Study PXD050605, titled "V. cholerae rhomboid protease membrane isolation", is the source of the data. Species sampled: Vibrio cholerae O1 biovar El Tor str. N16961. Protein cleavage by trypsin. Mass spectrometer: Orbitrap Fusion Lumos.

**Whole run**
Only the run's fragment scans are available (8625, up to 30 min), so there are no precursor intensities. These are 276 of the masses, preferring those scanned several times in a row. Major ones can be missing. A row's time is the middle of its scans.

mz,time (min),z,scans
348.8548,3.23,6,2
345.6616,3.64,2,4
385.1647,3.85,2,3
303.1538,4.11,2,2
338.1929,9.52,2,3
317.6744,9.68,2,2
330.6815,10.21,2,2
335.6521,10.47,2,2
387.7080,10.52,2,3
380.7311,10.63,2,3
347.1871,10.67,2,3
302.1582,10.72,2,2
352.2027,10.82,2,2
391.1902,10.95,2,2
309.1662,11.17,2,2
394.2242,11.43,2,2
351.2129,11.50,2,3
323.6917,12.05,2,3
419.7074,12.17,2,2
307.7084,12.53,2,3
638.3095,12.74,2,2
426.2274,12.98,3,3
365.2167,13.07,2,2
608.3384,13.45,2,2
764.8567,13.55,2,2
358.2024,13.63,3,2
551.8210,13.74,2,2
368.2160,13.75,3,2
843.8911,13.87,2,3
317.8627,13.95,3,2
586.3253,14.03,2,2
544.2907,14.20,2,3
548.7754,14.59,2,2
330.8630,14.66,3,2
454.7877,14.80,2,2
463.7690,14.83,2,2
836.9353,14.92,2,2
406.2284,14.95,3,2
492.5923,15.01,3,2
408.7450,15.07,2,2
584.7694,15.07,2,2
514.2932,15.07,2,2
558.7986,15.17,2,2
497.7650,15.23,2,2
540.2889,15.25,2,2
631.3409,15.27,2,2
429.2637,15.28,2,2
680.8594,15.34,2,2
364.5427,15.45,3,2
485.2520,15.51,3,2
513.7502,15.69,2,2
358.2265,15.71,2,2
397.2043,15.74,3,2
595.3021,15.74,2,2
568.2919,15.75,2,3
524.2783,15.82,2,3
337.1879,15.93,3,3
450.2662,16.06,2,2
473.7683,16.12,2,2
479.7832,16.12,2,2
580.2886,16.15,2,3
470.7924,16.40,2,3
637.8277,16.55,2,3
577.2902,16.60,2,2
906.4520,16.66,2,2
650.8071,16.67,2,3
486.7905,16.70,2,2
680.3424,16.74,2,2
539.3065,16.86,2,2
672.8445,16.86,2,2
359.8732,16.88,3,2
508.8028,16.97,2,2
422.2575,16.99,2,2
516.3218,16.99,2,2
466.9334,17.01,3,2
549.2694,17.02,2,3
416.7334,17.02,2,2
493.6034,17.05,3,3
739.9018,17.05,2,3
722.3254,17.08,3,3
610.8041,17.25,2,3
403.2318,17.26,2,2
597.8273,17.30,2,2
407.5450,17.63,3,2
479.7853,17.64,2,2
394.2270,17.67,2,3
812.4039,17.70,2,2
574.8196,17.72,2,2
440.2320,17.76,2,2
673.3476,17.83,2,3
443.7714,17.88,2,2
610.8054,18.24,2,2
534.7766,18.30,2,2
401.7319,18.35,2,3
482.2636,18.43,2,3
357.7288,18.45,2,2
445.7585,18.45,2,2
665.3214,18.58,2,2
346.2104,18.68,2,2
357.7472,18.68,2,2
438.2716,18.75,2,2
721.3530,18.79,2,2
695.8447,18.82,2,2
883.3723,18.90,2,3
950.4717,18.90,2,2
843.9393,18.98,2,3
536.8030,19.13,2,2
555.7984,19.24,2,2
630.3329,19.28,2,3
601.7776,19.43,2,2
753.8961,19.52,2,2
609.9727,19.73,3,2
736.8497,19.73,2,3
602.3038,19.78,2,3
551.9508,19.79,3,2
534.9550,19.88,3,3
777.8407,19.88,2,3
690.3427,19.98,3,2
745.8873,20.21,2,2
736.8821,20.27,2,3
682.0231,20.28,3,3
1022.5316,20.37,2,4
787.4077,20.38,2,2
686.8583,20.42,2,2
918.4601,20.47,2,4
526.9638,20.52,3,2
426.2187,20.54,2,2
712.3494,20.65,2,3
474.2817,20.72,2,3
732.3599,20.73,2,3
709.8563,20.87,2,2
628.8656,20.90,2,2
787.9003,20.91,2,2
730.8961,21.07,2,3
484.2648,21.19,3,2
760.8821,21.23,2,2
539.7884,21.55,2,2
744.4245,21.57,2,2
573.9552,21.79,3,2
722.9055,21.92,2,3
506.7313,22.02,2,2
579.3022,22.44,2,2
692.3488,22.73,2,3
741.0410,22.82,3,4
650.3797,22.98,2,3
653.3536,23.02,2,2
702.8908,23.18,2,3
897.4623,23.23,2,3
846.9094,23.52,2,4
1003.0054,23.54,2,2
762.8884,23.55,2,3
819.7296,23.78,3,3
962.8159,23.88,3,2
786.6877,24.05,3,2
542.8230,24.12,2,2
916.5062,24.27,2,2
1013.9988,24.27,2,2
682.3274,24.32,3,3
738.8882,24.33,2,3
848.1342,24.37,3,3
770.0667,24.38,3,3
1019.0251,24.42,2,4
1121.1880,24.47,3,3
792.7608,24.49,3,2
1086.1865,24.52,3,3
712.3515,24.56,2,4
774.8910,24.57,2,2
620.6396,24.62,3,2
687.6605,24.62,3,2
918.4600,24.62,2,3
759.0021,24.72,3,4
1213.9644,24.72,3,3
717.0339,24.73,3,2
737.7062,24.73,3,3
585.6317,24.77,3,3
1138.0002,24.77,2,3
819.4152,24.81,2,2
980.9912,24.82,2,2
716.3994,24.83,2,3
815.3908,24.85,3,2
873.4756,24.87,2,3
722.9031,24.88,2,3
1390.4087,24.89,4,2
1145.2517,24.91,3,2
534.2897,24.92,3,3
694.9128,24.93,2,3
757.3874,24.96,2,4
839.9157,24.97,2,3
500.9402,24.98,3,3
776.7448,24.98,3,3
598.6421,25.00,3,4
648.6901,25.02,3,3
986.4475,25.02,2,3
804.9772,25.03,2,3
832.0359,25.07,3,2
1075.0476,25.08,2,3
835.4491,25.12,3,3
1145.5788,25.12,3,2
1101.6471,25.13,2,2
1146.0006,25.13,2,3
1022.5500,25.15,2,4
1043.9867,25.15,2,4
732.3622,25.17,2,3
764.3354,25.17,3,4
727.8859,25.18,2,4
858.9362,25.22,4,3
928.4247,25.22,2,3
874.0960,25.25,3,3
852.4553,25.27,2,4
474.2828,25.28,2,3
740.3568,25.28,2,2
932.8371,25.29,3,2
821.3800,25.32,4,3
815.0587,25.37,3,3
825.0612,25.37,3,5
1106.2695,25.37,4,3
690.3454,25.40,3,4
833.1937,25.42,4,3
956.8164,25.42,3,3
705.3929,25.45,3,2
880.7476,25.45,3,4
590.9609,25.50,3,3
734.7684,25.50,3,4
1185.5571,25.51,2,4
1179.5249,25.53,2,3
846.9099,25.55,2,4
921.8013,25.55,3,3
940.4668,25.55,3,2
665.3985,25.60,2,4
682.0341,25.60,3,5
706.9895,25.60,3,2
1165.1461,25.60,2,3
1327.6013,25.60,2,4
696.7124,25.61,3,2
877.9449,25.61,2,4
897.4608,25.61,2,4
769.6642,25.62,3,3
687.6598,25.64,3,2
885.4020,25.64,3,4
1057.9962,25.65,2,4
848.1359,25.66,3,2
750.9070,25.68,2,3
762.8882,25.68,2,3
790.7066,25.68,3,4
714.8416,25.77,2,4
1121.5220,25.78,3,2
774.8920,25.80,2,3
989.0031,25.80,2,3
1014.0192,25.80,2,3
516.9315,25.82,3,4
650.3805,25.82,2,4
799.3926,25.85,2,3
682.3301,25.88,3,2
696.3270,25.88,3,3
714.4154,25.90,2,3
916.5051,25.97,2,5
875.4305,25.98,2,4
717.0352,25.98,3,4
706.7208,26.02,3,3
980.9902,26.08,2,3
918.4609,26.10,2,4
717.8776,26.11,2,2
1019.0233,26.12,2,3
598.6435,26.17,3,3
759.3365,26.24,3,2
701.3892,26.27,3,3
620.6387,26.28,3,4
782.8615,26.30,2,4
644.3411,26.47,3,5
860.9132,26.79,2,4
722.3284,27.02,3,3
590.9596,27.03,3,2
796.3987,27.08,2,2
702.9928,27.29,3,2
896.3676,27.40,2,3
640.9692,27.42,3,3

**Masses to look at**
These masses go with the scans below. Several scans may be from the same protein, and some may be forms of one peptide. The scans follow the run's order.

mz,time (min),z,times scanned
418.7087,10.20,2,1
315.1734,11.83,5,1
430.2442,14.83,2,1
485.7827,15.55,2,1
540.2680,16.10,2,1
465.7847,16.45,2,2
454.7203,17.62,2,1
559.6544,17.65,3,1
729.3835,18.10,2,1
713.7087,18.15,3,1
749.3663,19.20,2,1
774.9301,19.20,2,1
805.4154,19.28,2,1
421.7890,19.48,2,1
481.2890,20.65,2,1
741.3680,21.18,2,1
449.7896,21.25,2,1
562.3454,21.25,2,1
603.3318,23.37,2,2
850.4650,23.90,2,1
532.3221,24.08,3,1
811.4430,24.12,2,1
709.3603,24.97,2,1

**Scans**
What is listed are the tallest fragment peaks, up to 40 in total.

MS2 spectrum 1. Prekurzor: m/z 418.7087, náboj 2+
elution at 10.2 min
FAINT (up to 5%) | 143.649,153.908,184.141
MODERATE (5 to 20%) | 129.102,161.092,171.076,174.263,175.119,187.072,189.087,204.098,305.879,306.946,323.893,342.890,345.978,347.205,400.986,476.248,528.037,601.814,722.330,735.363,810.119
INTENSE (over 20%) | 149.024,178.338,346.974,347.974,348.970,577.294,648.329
Likeliest peptide: TSATEATR (99%)
From: Chemotaxis protein CheW (VC_1402, Q9KS58)
Ion assignments:
- 161.09: a2
- 171.08: b2-H2O
- 175.12: y1
- 189.09: b2
- 347.21: y3
- 476.25: y4
- 577.29: y5
- 648.33: y6
- 735.36: y7

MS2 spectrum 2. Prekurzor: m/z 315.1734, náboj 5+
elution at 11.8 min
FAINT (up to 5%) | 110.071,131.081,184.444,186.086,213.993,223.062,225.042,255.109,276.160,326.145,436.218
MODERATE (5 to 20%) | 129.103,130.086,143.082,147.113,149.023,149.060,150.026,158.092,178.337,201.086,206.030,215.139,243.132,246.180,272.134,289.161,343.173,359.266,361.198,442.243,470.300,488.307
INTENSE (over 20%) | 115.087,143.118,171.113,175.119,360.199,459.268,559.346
Likeliest peptide: no peptide assigned

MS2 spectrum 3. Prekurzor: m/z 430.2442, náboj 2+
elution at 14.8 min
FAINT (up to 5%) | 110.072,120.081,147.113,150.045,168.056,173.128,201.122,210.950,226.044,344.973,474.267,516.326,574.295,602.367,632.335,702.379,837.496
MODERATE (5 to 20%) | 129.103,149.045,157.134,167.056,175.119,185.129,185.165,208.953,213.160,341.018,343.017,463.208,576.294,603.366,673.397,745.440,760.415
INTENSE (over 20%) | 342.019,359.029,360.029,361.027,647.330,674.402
Likeliest peptide: VLAIC[Carbamidomethyl]QR (99%)
From: Serine hydroxymethyltransferase 1 (glyA1, Q9KTG1)
Ion assignments:
- 175.12: y1
- 185.17: a2
- 213.16: b2
- 463.21: y3
- 576.29: y4
- 647.33: y5
- 760.42: y6

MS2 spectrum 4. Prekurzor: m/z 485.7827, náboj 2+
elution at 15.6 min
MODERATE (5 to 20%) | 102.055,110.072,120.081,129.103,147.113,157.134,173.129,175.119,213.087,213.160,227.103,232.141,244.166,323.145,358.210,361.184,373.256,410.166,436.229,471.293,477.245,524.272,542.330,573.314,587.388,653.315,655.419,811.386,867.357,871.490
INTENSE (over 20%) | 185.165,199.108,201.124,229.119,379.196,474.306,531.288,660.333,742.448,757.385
Likeliest peptide: VESIALNPK (99%)
From: Mce/MlaD domain-containing protein (VC_2518, Q9KP58)
Ion assignments:
- 102.06: imm E
- 129.10: y1-H2O
- 147.11: y1
- 201.12: a2
- 229.12: b2
- 244.17: y2
- 358.21: y3
- 471.29: y4
- 542.33: y5
- 655.42: y6
- 742.45: y7
- 871.49: y8
Probable second peptide in the scan: HGQISDDNITVVR [z=3] - y1 175.12, b3 323.15, y3 373.26, b4 436.23, y4 474.31, y5 587.39, b8 867.36

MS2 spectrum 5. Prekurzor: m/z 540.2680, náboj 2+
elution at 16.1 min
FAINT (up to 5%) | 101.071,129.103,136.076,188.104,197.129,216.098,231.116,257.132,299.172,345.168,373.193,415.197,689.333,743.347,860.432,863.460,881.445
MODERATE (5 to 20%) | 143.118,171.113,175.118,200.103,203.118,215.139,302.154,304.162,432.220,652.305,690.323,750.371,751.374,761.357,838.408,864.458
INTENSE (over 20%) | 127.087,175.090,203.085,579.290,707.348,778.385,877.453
Likeliest peptide: AMVAQFQER (99%)
From: Serine hydroxymethyltransferase 1 (glyA1, Q9KTG1)
Ion assignments:
- 101.07: imm Q
- 143.12: int(VA-CO)
- 171.11: int(VA)
- 175.09: a2
- 175.12: y1
- 200.10: int(AQ)
- 203.09: b2
- 231.12: int(MV)
- 299.17: int(VAQ)
- 302.15: b3
- 304.16: y2
- 345.17: y5-H2O(2+)
- 373.19: b4
- 415.20: y3-NH3
- 432.22: y3
- 579.29: y4
- 689.33: y5-H2O
- 690.32: y5-NH3
- 707.35: y5
- 761.36: y6-NH3
- 778.39: y6
- 860.43: y7-NH3
- 877.45: y7

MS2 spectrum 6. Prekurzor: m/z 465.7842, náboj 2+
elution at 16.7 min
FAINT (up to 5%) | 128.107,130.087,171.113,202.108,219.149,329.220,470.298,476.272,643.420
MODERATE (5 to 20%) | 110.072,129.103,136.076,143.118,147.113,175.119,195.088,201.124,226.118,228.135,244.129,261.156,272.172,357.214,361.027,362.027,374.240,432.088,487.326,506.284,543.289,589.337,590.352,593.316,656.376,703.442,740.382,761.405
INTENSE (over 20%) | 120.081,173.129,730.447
Likeliest peptide: SISGVIINK (99%)
From: Phosphate acetyltransferase (pta, Q9KT08)
Ion assignments:
- 129.10: y1-H2O
- 130.09: y1-NH3
- 147.11: y1
- 173.13: a2
- 201.12: b2
- 228.14: int(IN)
- 244.13: y2-NH3
- 261.16: y2
- 357.21: y3-NH3
- 374.24: y3
- 470.30: y4-NH3
- 487.33: y4
- 643.42: y6
- 730.45: y7

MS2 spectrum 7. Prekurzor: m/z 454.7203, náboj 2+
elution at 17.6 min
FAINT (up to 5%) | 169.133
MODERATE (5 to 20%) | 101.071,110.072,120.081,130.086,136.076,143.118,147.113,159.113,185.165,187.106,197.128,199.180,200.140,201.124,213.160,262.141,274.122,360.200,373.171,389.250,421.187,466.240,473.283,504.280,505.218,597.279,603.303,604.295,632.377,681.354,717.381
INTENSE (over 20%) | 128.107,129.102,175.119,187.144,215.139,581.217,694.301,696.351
Likeliest peptide: TLLC[Carbamidomethyl]MDR (98%)
From: Chemotaxis protein CheW (VC_1402, Q9KS58)
Ion assignments:
- 175.12: y1
- 187.14: a2
- 197.13: b2-H2O
- 215.14: b2
- 274.12: int(LC[Carbamidomethyl])
- 421.19: y3
- 581.22: y4
- 694.30: y5

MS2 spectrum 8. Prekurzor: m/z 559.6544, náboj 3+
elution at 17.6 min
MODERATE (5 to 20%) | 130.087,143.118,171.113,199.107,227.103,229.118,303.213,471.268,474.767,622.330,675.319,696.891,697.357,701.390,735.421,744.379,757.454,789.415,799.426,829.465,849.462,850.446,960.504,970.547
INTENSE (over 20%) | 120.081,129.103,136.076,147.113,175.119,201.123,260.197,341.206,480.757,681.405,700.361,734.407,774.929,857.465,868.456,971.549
Likeliest peptide: KGVSVSFYKPIAQPR (90%)
From: Phosphate acetyltransferase (pta, Q9KT08)
Ion assignments:
- 120.08: imm F
- 136.08: imm Y
- 175.12: y1
- 341.21: y6(2+)
- 471.27: y4
- 681.41: y6
- 696.89: y12(2+)
- 774.93: y14(2+)
- 850.45: b8-H2O
- 868.46: b8

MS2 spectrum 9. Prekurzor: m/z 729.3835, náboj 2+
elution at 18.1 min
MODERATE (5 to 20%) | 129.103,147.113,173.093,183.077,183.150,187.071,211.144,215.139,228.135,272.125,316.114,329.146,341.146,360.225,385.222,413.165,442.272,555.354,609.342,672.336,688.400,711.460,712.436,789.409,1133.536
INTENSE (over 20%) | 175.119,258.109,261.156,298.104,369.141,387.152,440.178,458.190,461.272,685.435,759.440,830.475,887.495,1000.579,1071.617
Likeliest peptide: EADAALGAANITVNK (99%)
From: Serine hydroxymethyltransferase 1 (glyA1, Q9KTG1)
Ion assignments:
- 129.10: y1-H2O
- 147.11: y1
- 173.09: a2
- 183.08: b2-H2O
- 187.07: int(AD)
- 215.14: int(IT)
- 228.14: int(NI)
- 258.11: int(ADA)
- 261.16: y2
- 298.10: b3-H2O
- 316.11: b3
- 329.15: int(ADAA)
- 360.23: y3
- 369.14: b4-H2O
- 387.15: b4
- 440.18: b5-H2O
- 458.19: b5
- 461.27: y4
- 688.40: y6
- 759.44: y7
- 830.48: y8
- 887.50: y9
- 1000.58: y10
- 1071.62: y11

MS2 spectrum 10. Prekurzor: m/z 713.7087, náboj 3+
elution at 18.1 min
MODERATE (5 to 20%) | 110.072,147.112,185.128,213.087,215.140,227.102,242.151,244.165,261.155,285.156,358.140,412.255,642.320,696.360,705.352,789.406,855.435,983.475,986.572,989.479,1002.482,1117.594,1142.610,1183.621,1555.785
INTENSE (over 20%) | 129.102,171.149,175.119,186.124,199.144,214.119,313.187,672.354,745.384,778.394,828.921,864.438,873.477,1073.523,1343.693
Likeliest peptide: VVNVATPDPEMIKPTNTAGGK (99%)
From: Chemotaxis protein CheW (VC_1402, Q9KS58)
Ion assignments:
- 129.10: y1-H2O
- 147.11: y1
- 171.15: a2
- 186.12: y2-H2O
- 199.14: b2
- 213.09: int(PD)
- 214.12: int(VN)
- 227.10: int(PE)
- 261.16: y3
- 285.16: int(NVA)
- 313.19: b3
- 412.26: b4
- 672.35: y13(2+)
- 745.38: y8
- 778.39: y15(2+)
- 828.92: y16(2+)
- 855.44: y17-H2O(2+)
- 864.44: y17(2+)
- 873.48: y9
- 986.57: y10
- 1117.59: y11
- 1343.69: y13
- 1555.79: y15

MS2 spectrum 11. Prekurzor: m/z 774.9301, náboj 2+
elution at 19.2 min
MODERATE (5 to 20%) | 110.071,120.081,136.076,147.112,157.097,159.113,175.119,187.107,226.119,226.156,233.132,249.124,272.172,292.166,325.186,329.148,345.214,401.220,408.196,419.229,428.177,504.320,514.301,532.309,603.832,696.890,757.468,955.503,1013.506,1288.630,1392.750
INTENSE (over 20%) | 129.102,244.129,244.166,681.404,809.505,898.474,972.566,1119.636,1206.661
Relative to scan 8, the neutral mass is about 128.10 Da lighter. The peaks in common include that scan's y1, y6 and y12(2+).
Likeliest peptide: GVSVSFYKPIAQPR (99%)
From: Phosphate acetyltransferase (pta, Q9KT08)
Ion assignments:
- 120.08: imm F
- 129.10: a2
- 136.08: imm Y
- 157.10: b2
- 159.11: int(VS-CO)
- 175.12: y1
- 187.11: int(VS)
- 226.12: b3-H2O
- 226.16: int(KP)
- 244.13: b3
- 272.17: y2
- 292.17: int(YK)
- 325.19: b4-H2O
- 603.83: y10(2+)
- 681.40: y6
- 696.89: y12(2+)
- 809.51: y7
- 972.57: y8
- 1119.64: y9
- 1206.66: y10
- 1392.75: y12

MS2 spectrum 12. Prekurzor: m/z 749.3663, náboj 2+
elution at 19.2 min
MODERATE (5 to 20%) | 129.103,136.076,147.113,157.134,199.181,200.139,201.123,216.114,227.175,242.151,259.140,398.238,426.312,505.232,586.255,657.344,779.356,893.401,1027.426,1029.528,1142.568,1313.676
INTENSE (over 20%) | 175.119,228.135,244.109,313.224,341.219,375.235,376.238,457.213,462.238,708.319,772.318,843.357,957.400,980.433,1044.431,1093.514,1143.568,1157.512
Likeliest peptide: GGLILSNAGEEM[Oxidation]YK (99%)
From: Serine hydroxymethyltransferase 1 (glyA1, Q9KTG1)
Ion assignments:
- 129.10: y1-H2O
- 136.08: imm Y
- 147.11: y1
- 200.14: a3
- 228.14: b3
- 313.22: a4
- 341.22: b4
- 457.21: y3
- 586.26: y4
- 708.32: y6-CH4SO
- 772.32: y6
- 779.36: y7-CH4SO
- 843.36: y7
- 893.40: y8-CH4SO
- 957.40: y8
- 980.43: y9-CH4SO
- 1044.43: y9
- 1093.51: y10-CH4SO
- 1157.51: y10

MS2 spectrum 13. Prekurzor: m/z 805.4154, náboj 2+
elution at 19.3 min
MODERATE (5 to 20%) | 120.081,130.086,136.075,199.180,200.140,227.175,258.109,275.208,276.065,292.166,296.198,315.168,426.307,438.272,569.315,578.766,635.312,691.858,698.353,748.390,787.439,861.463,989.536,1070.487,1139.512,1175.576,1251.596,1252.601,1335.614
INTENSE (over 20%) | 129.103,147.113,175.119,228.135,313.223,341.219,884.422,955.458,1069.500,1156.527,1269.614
Compared with scan 12, the neutral mass is about 112.10 Da heavier. Shared peaks include that scan's b3, b4 and y1. Moved by the same mass: scan 12's y3 to 569.32 (y4 here), y4 to 698.35 (y5 here), y6 to 884.42 (y7 here), y7 to 955.46 (y8 here), y8 to 1069.50 (y9 here).
Likeliest peptide: GGLILSNAGEEMYKK (99%)
From: Serine hydroxymethyltransferase 1 (glyA1, Q9KTG1)
Ion assignments:
- 129.10: y1-H2O
- 130.09: y1-NH3
- 136.08: imm Y
- 147.11: y1
- 199.18: int(LI-CO)
- 200.14: a3
- 227.18: int(LI)
- 228.14: b3
- 258.11: int(AGE)
- 275.21: y2
- 292.17: int(YK)
- 313.22: a4
- 315.17: int(LSN)
- 341.22: b4
- 438.27: y3
- 569.32: y4
- 578.77: y10(2+)
- 635.31: y11(2+)
- 691.86: y12(2+)
- 698.35: y5
- 748.39: y13(2+)
- 884.42: y7
- 955.46: y8
- 1069.50: y9
- 1139.51: y10-NH3
- 1156.53: y10
- 1251.60: y11-H2O
- 1252.60: y11-NH3
- 1269.61: y11
- 1335.61: b13

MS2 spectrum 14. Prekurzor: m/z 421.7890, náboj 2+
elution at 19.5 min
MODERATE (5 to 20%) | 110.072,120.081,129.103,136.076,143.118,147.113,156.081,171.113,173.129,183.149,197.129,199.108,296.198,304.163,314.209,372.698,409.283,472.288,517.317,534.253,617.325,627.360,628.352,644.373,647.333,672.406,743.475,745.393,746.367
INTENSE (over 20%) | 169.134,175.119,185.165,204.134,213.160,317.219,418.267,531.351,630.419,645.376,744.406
Likeliest peptide: VIVITIGK (99%)
From: Chemotaxis protein CheW (VC_1402, Q9KS58)
Ion assignments:
- 129.10: y1-H2O
- 143.12: int(IG-CO)
- 147.11: y1
- 171.11: int(IG)
- 185.17: a2
- 204.13: y2
- 213.16: b2
- 296.20: int(VIT-H2O)
- 314.21: int(VIT)
- 317.22: y3
- 418.27: y4
- 531.35: y5
- 630.42: y6

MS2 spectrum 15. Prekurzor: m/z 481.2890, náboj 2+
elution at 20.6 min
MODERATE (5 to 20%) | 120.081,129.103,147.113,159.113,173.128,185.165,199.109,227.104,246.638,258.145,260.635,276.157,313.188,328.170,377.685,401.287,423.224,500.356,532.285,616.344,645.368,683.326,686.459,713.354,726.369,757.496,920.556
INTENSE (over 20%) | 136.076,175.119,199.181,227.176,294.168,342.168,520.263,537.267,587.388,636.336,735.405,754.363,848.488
Likeliest peptide: ILVVNFEK (99%)
From: Chemotaxis protein CheW (VC_1402, Q9KS58)
Ion assignments:
- 120.08: imm F
- 129.10: y1-H2O
- 147.11: y1
- 199.18: a2
- 227.18: b2
- 258.15: y2-H2O
- 276.16: y2
- 313.19: int(VVN)
- 423.22: y3
- 537.27: y4
- 636.34: y5
- 735.41: y6
- 848.49: y7
Probable second peptide in the scan: RHPEYAVSVLLR [z=3] - y1 175.12, b2 294.17, y3 401.29, y4 500.36, b4 520.26, y5 587.39, b5 683.33, y6 686.46, b6 754.36, y7 757.50, y8 920.56

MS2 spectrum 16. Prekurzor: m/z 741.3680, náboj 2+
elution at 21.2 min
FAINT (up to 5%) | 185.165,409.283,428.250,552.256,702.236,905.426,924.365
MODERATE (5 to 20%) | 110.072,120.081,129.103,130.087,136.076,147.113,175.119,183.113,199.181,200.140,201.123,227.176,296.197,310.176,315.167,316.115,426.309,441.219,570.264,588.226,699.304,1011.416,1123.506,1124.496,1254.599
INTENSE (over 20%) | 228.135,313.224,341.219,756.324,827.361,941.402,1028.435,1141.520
Against scan 12, this peptide measures about 16.00 Da lighter. Recurring here: scan 12's b3, b4 and y1. Shifted by that mass: scan 12's y3 to 441.22, y4 to 570.26, y6 to 756.32, y7 to 827.36, y8 to 941.40.
Likeliest peptide: GGLILSNAGEEMYK (99%)
From: Serine hydroxymethyltransferase 1 (glyA1, Q9KTG1)
Ion assignments:
- 129.10: y1-H2O
- 130.09: y1-NH3
- 136.08: imm Y
- 147.11: y1
- 183.11: int(LS-H2O)
- 199.18: int(LI-CO)
- 200.14: a3
- 201.12: int(LS)
- 227.18: int(LI)
- 228.14: b3
- 310.18: y2
- 313.22: a4
- 315.17: int(LSN)
- 316.12: int(GEE)
- 341.22: b4
- 428.25: int(ILSN)
- 441.22: y3
- 570.26: y4
- 699.30: y5
- 756.32: y6
- 827.36: y7
- 941.40: y8
- 1011.42: y9-NH3
- 1028.44: y9
- 1123.51: y10-H2O
- 1124.50: y10-NH3
- 1141.52: y10
- 1254.60: y11

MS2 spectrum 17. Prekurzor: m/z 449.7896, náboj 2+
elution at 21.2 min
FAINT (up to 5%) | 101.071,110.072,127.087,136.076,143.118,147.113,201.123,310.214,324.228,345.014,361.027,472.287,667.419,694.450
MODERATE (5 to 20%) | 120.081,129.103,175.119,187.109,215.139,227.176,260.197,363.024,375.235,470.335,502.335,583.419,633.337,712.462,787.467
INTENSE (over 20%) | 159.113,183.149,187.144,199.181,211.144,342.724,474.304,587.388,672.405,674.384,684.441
Likeliest peptide: TLPLVSLR (99%)
From: Chemotaxis protein CheW (VC_1402, Q9KS58)
Ion assignments:
- 159.11: int(VS-CO)
- 175.12: y1
- 183.15: int(LP-CO)
- 187.11: int(VS)
- 187.14: a2
- 201.12: int(SL)
- 211.14: int(LP)
- 215.14: b2
- 310.21: int(PLV)
- 324.23: int(LPL)
- 342.72: y6(2+)
- 375.24: y3
- 474.30: y4
- 587.39: y5
- 667.42: y6-NH3
- 684.44: y6

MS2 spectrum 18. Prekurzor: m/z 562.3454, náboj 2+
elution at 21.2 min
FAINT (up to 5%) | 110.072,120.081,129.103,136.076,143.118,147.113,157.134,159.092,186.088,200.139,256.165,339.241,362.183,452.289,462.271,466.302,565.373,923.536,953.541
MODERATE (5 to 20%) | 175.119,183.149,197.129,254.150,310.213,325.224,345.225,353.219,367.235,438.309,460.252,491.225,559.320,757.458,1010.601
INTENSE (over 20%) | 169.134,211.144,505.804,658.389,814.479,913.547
Likeliest peptide: LPVGVVVDAVR (99%)
From: Chemotaxis protein CheW (VC_1402, Q9KS58)
Ion assignments:
- 169.13: int(PV-CO)
- 175.12: y1
- 183.15: a2
- 197.13: int(PV)
- 211.14: b2
- 254.15: int(PVG)
- 256.17: int(VGV)
- 310.21: b3
- 339.24: a4
- 345.23: y3
- 353.22: int(PVGV)
- 367.24: b4
- 438.31: a5
- 452.29: int(PVGVV)
- 460.25: y4
- 466.30: b5
- 505.80: y10(2+)
- 559.32: y5
- 565.37: b6
- 658.39: y6
- 757.46: y7
- 814.48: y8
- 913.55: y9
- 1010.60: y10

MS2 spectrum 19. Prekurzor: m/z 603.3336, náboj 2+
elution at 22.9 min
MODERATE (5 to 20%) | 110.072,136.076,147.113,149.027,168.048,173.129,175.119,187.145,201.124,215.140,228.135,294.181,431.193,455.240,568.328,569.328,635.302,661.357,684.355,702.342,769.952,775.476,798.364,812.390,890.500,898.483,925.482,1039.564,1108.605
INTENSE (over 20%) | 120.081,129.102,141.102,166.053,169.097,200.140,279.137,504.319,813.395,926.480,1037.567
Likeliest peptide: PAFDTGLPIFK (99%)
From: Phosphate acetyltransferase (pta, Q9KT08)
Ion assignments:
- 120.08: imm F
- 129.10: y1-H2O
- 141.10: a2
- 147.11: y1
- 169.10: b2
- 294.18: y2
- 431.19: b4
- 504.32: y4
- 702.34: b7
- 775.48: y7
- 890.50: y8
- 1037.57: y9
- 1108.61: y10

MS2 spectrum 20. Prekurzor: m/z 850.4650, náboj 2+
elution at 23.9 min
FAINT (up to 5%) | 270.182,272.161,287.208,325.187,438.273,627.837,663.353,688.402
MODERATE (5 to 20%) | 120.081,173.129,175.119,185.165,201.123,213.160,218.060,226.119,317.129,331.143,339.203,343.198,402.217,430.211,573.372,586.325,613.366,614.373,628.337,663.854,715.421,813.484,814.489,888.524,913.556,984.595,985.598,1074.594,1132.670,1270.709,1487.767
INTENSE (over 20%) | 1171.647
Likeliest peptide: VLGC[Carbamidomethyl]VPWSIDLIATR (99%)
From: Phosphate acetyltransferase (pta, Q9KT08)
Ion assignments:
- 173.13: int(SI-CO)
- 175.12: y1
- 185.17: a2
- 201.12: int(SI)
- 213.16: b2
- 218.06: int(GC[Carbamidomethyl])
- 270.18: b3
- 317.13: int(GC[Carbamidomethyl]V)
- 331.14: int(LGC[Carbamidomethyl])
- 402.22: a4
- 430.21: b4
- 573.37: y5
- 586.33: y10(2+)
- 688.40: y6
- 888.52: y8
- 1074.59: y9
- 1171.65: y10
- 1270.71: y11
- 1487.77: y13

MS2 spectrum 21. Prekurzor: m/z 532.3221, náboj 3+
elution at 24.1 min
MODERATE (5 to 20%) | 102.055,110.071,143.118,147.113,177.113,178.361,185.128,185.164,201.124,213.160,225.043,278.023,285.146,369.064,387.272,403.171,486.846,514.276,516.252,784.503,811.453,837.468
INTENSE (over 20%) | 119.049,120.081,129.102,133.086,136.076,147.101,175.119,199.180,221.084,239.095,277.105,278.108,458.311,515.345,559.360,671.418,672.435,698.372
Likeliest peptide: VPLTESAILGVINLR (90%)
From: Chemotaxis protein CheW (VC_1402, Q9KS58)
Ion assignments:
- 102.06: imm E
- 175.12: y1
- 671.42: y6
- 698.37: b7
- 784.50: y7
- 811.45: b8

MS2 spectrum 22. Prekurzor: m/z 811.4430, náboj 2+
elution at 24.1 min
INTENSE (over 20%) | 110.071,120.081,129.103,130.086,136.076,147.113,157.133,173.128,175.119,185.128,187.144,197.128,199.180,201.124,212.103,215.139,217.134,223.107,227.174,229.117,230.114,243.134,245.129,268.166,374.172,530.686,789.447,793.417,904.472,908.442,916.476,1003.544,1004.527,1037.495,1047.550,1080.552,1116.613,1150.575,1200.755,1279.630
Likeliest peptide: ISTGFIVDSVSEVLR (90%)
From: Chemotaxis protein CheW (VC_1402, Q9KS58)
Ion assignments:
- 120.08: imm F
- 173.13: a2
- 175.12: y1
- 201.12: b2
- 789.45: y7
- 904.47: y8
- 1003.54: y9

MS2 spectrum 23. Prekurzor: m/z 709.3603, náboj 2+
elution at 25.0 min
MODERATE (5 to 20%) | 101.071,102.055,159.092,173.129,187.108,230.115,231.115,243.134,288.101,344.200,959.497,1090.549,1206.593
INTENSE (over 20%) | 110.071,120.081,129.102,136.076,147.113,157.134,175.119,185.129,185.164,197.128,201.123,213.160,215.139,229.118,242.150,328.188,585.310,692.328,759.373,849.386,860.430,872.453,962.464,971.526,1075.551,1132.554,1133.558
Likeliest peptide: DLVMVFQSFGFK (99%)
From: Nucleotide-binding protein VC_2532 (VC_2532, Q9KP47) (or a close relative)
Ion assignments:
- 101.07: imm Q
- 120.08: imm F
- 129.10: y1-H2O
- 147.11: y1
- 201.12: a2
- 229.12: b2
- 328.19: b3
- 344.20: int(LVM)
- 585.31: y5
- 860.43: y7
- 959.50: y8
- 1090.55: y9

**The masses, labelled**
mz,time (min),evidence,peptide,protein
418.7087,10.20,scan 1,TSATEATR,Chemotaxis protein CheW (Q9KS58)
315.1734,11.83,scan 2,unknown,-
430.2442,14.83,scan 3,VLAIC[Carbamidomethyl]QR,glyA1
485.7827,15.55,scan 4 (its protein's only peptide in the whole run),VESIALNPK,Mce/MlaD domain-containing protein (Q9KP58) (rests on one peptide)
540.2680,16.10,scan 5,AMVAQFQER,glyA1
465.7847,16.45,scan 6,SISGVIINK,pta
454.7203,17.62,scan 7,TLLC[Carbamidomethyl]MDR,Chemotaxis protein CheW (Q9KS58)
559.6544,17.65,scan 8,KGVSVSFYKPIAQPR,pta
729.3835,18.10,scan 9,EADAALGAANITVNK,glyA1
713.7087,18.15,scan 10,VVNVATPDPEMIKPTNTAGGK,Chemotaxis protein CheW (Q9KS58)
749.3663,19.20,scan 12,GGLILSNAGEEM[Oxidation]YK,glyA1
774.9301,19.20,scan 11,GVSVSFYKPIAQPR,pta
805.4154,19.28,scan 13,GGLILSNAGEEMYKK,glyA1
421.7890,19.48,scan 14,VIVITIGK,Chemotaxis protein CheW (Q9KS58)
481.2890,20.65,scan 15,ILVVNFEK,Chemotaxis protein CheW (Q9KS58)
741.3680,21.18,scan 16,GGLILSNAGEEMYK,glyA1
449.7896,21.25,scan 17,TLPLVSLR,Chemotaxis protein CheW (Q9KS58)
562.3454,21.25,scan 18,LPVGVVVDAVR,Chemotaxis protein CheW (Q9KS58)
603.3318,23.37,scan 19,PAFDTGLPIFK,pta
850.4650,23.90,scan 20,VLGC[Carbamidomethyl]VPWSIDLIATR,pta
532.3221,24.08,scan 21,VPLTESAILGVINLR,Chemotaxis protein CheW (Q9KS58)
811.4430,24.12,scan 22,ISTGFIVDSVSEVLR,Chemotaxis protein CheW (Q9KS58)
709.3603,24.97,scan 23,DLVMVFQSFGFK,VC_2532 (or a close relative)

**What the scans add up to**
- Scans 1, 7, 10, 14, 15, 17, 18, 21 and 22: 9 peptides of Chemotaxis protein CheW (VC_1402, Q9KS58). These scans cover residues 74-96, 106-126, 223-237, 240-247, 276-286 and 441-463 of its 520 residues.
- Scans 3, 5, 9, 12, 13 and 16: 5 peptides of Serine hydroxymethyltransferase 1 (glyA1, Q9KTG1). These scans cover residues 236-250, 296-304, 331-345 and 405-411 of its 416 residues.
- Scans 6, 8, 11, 19 and 20: 5 peptides of Phosphate acetyltransferase (pta, Q9KT08). These scans cover residues 30-44, 165-173, 216-230 and 320-330 of its 714 residues.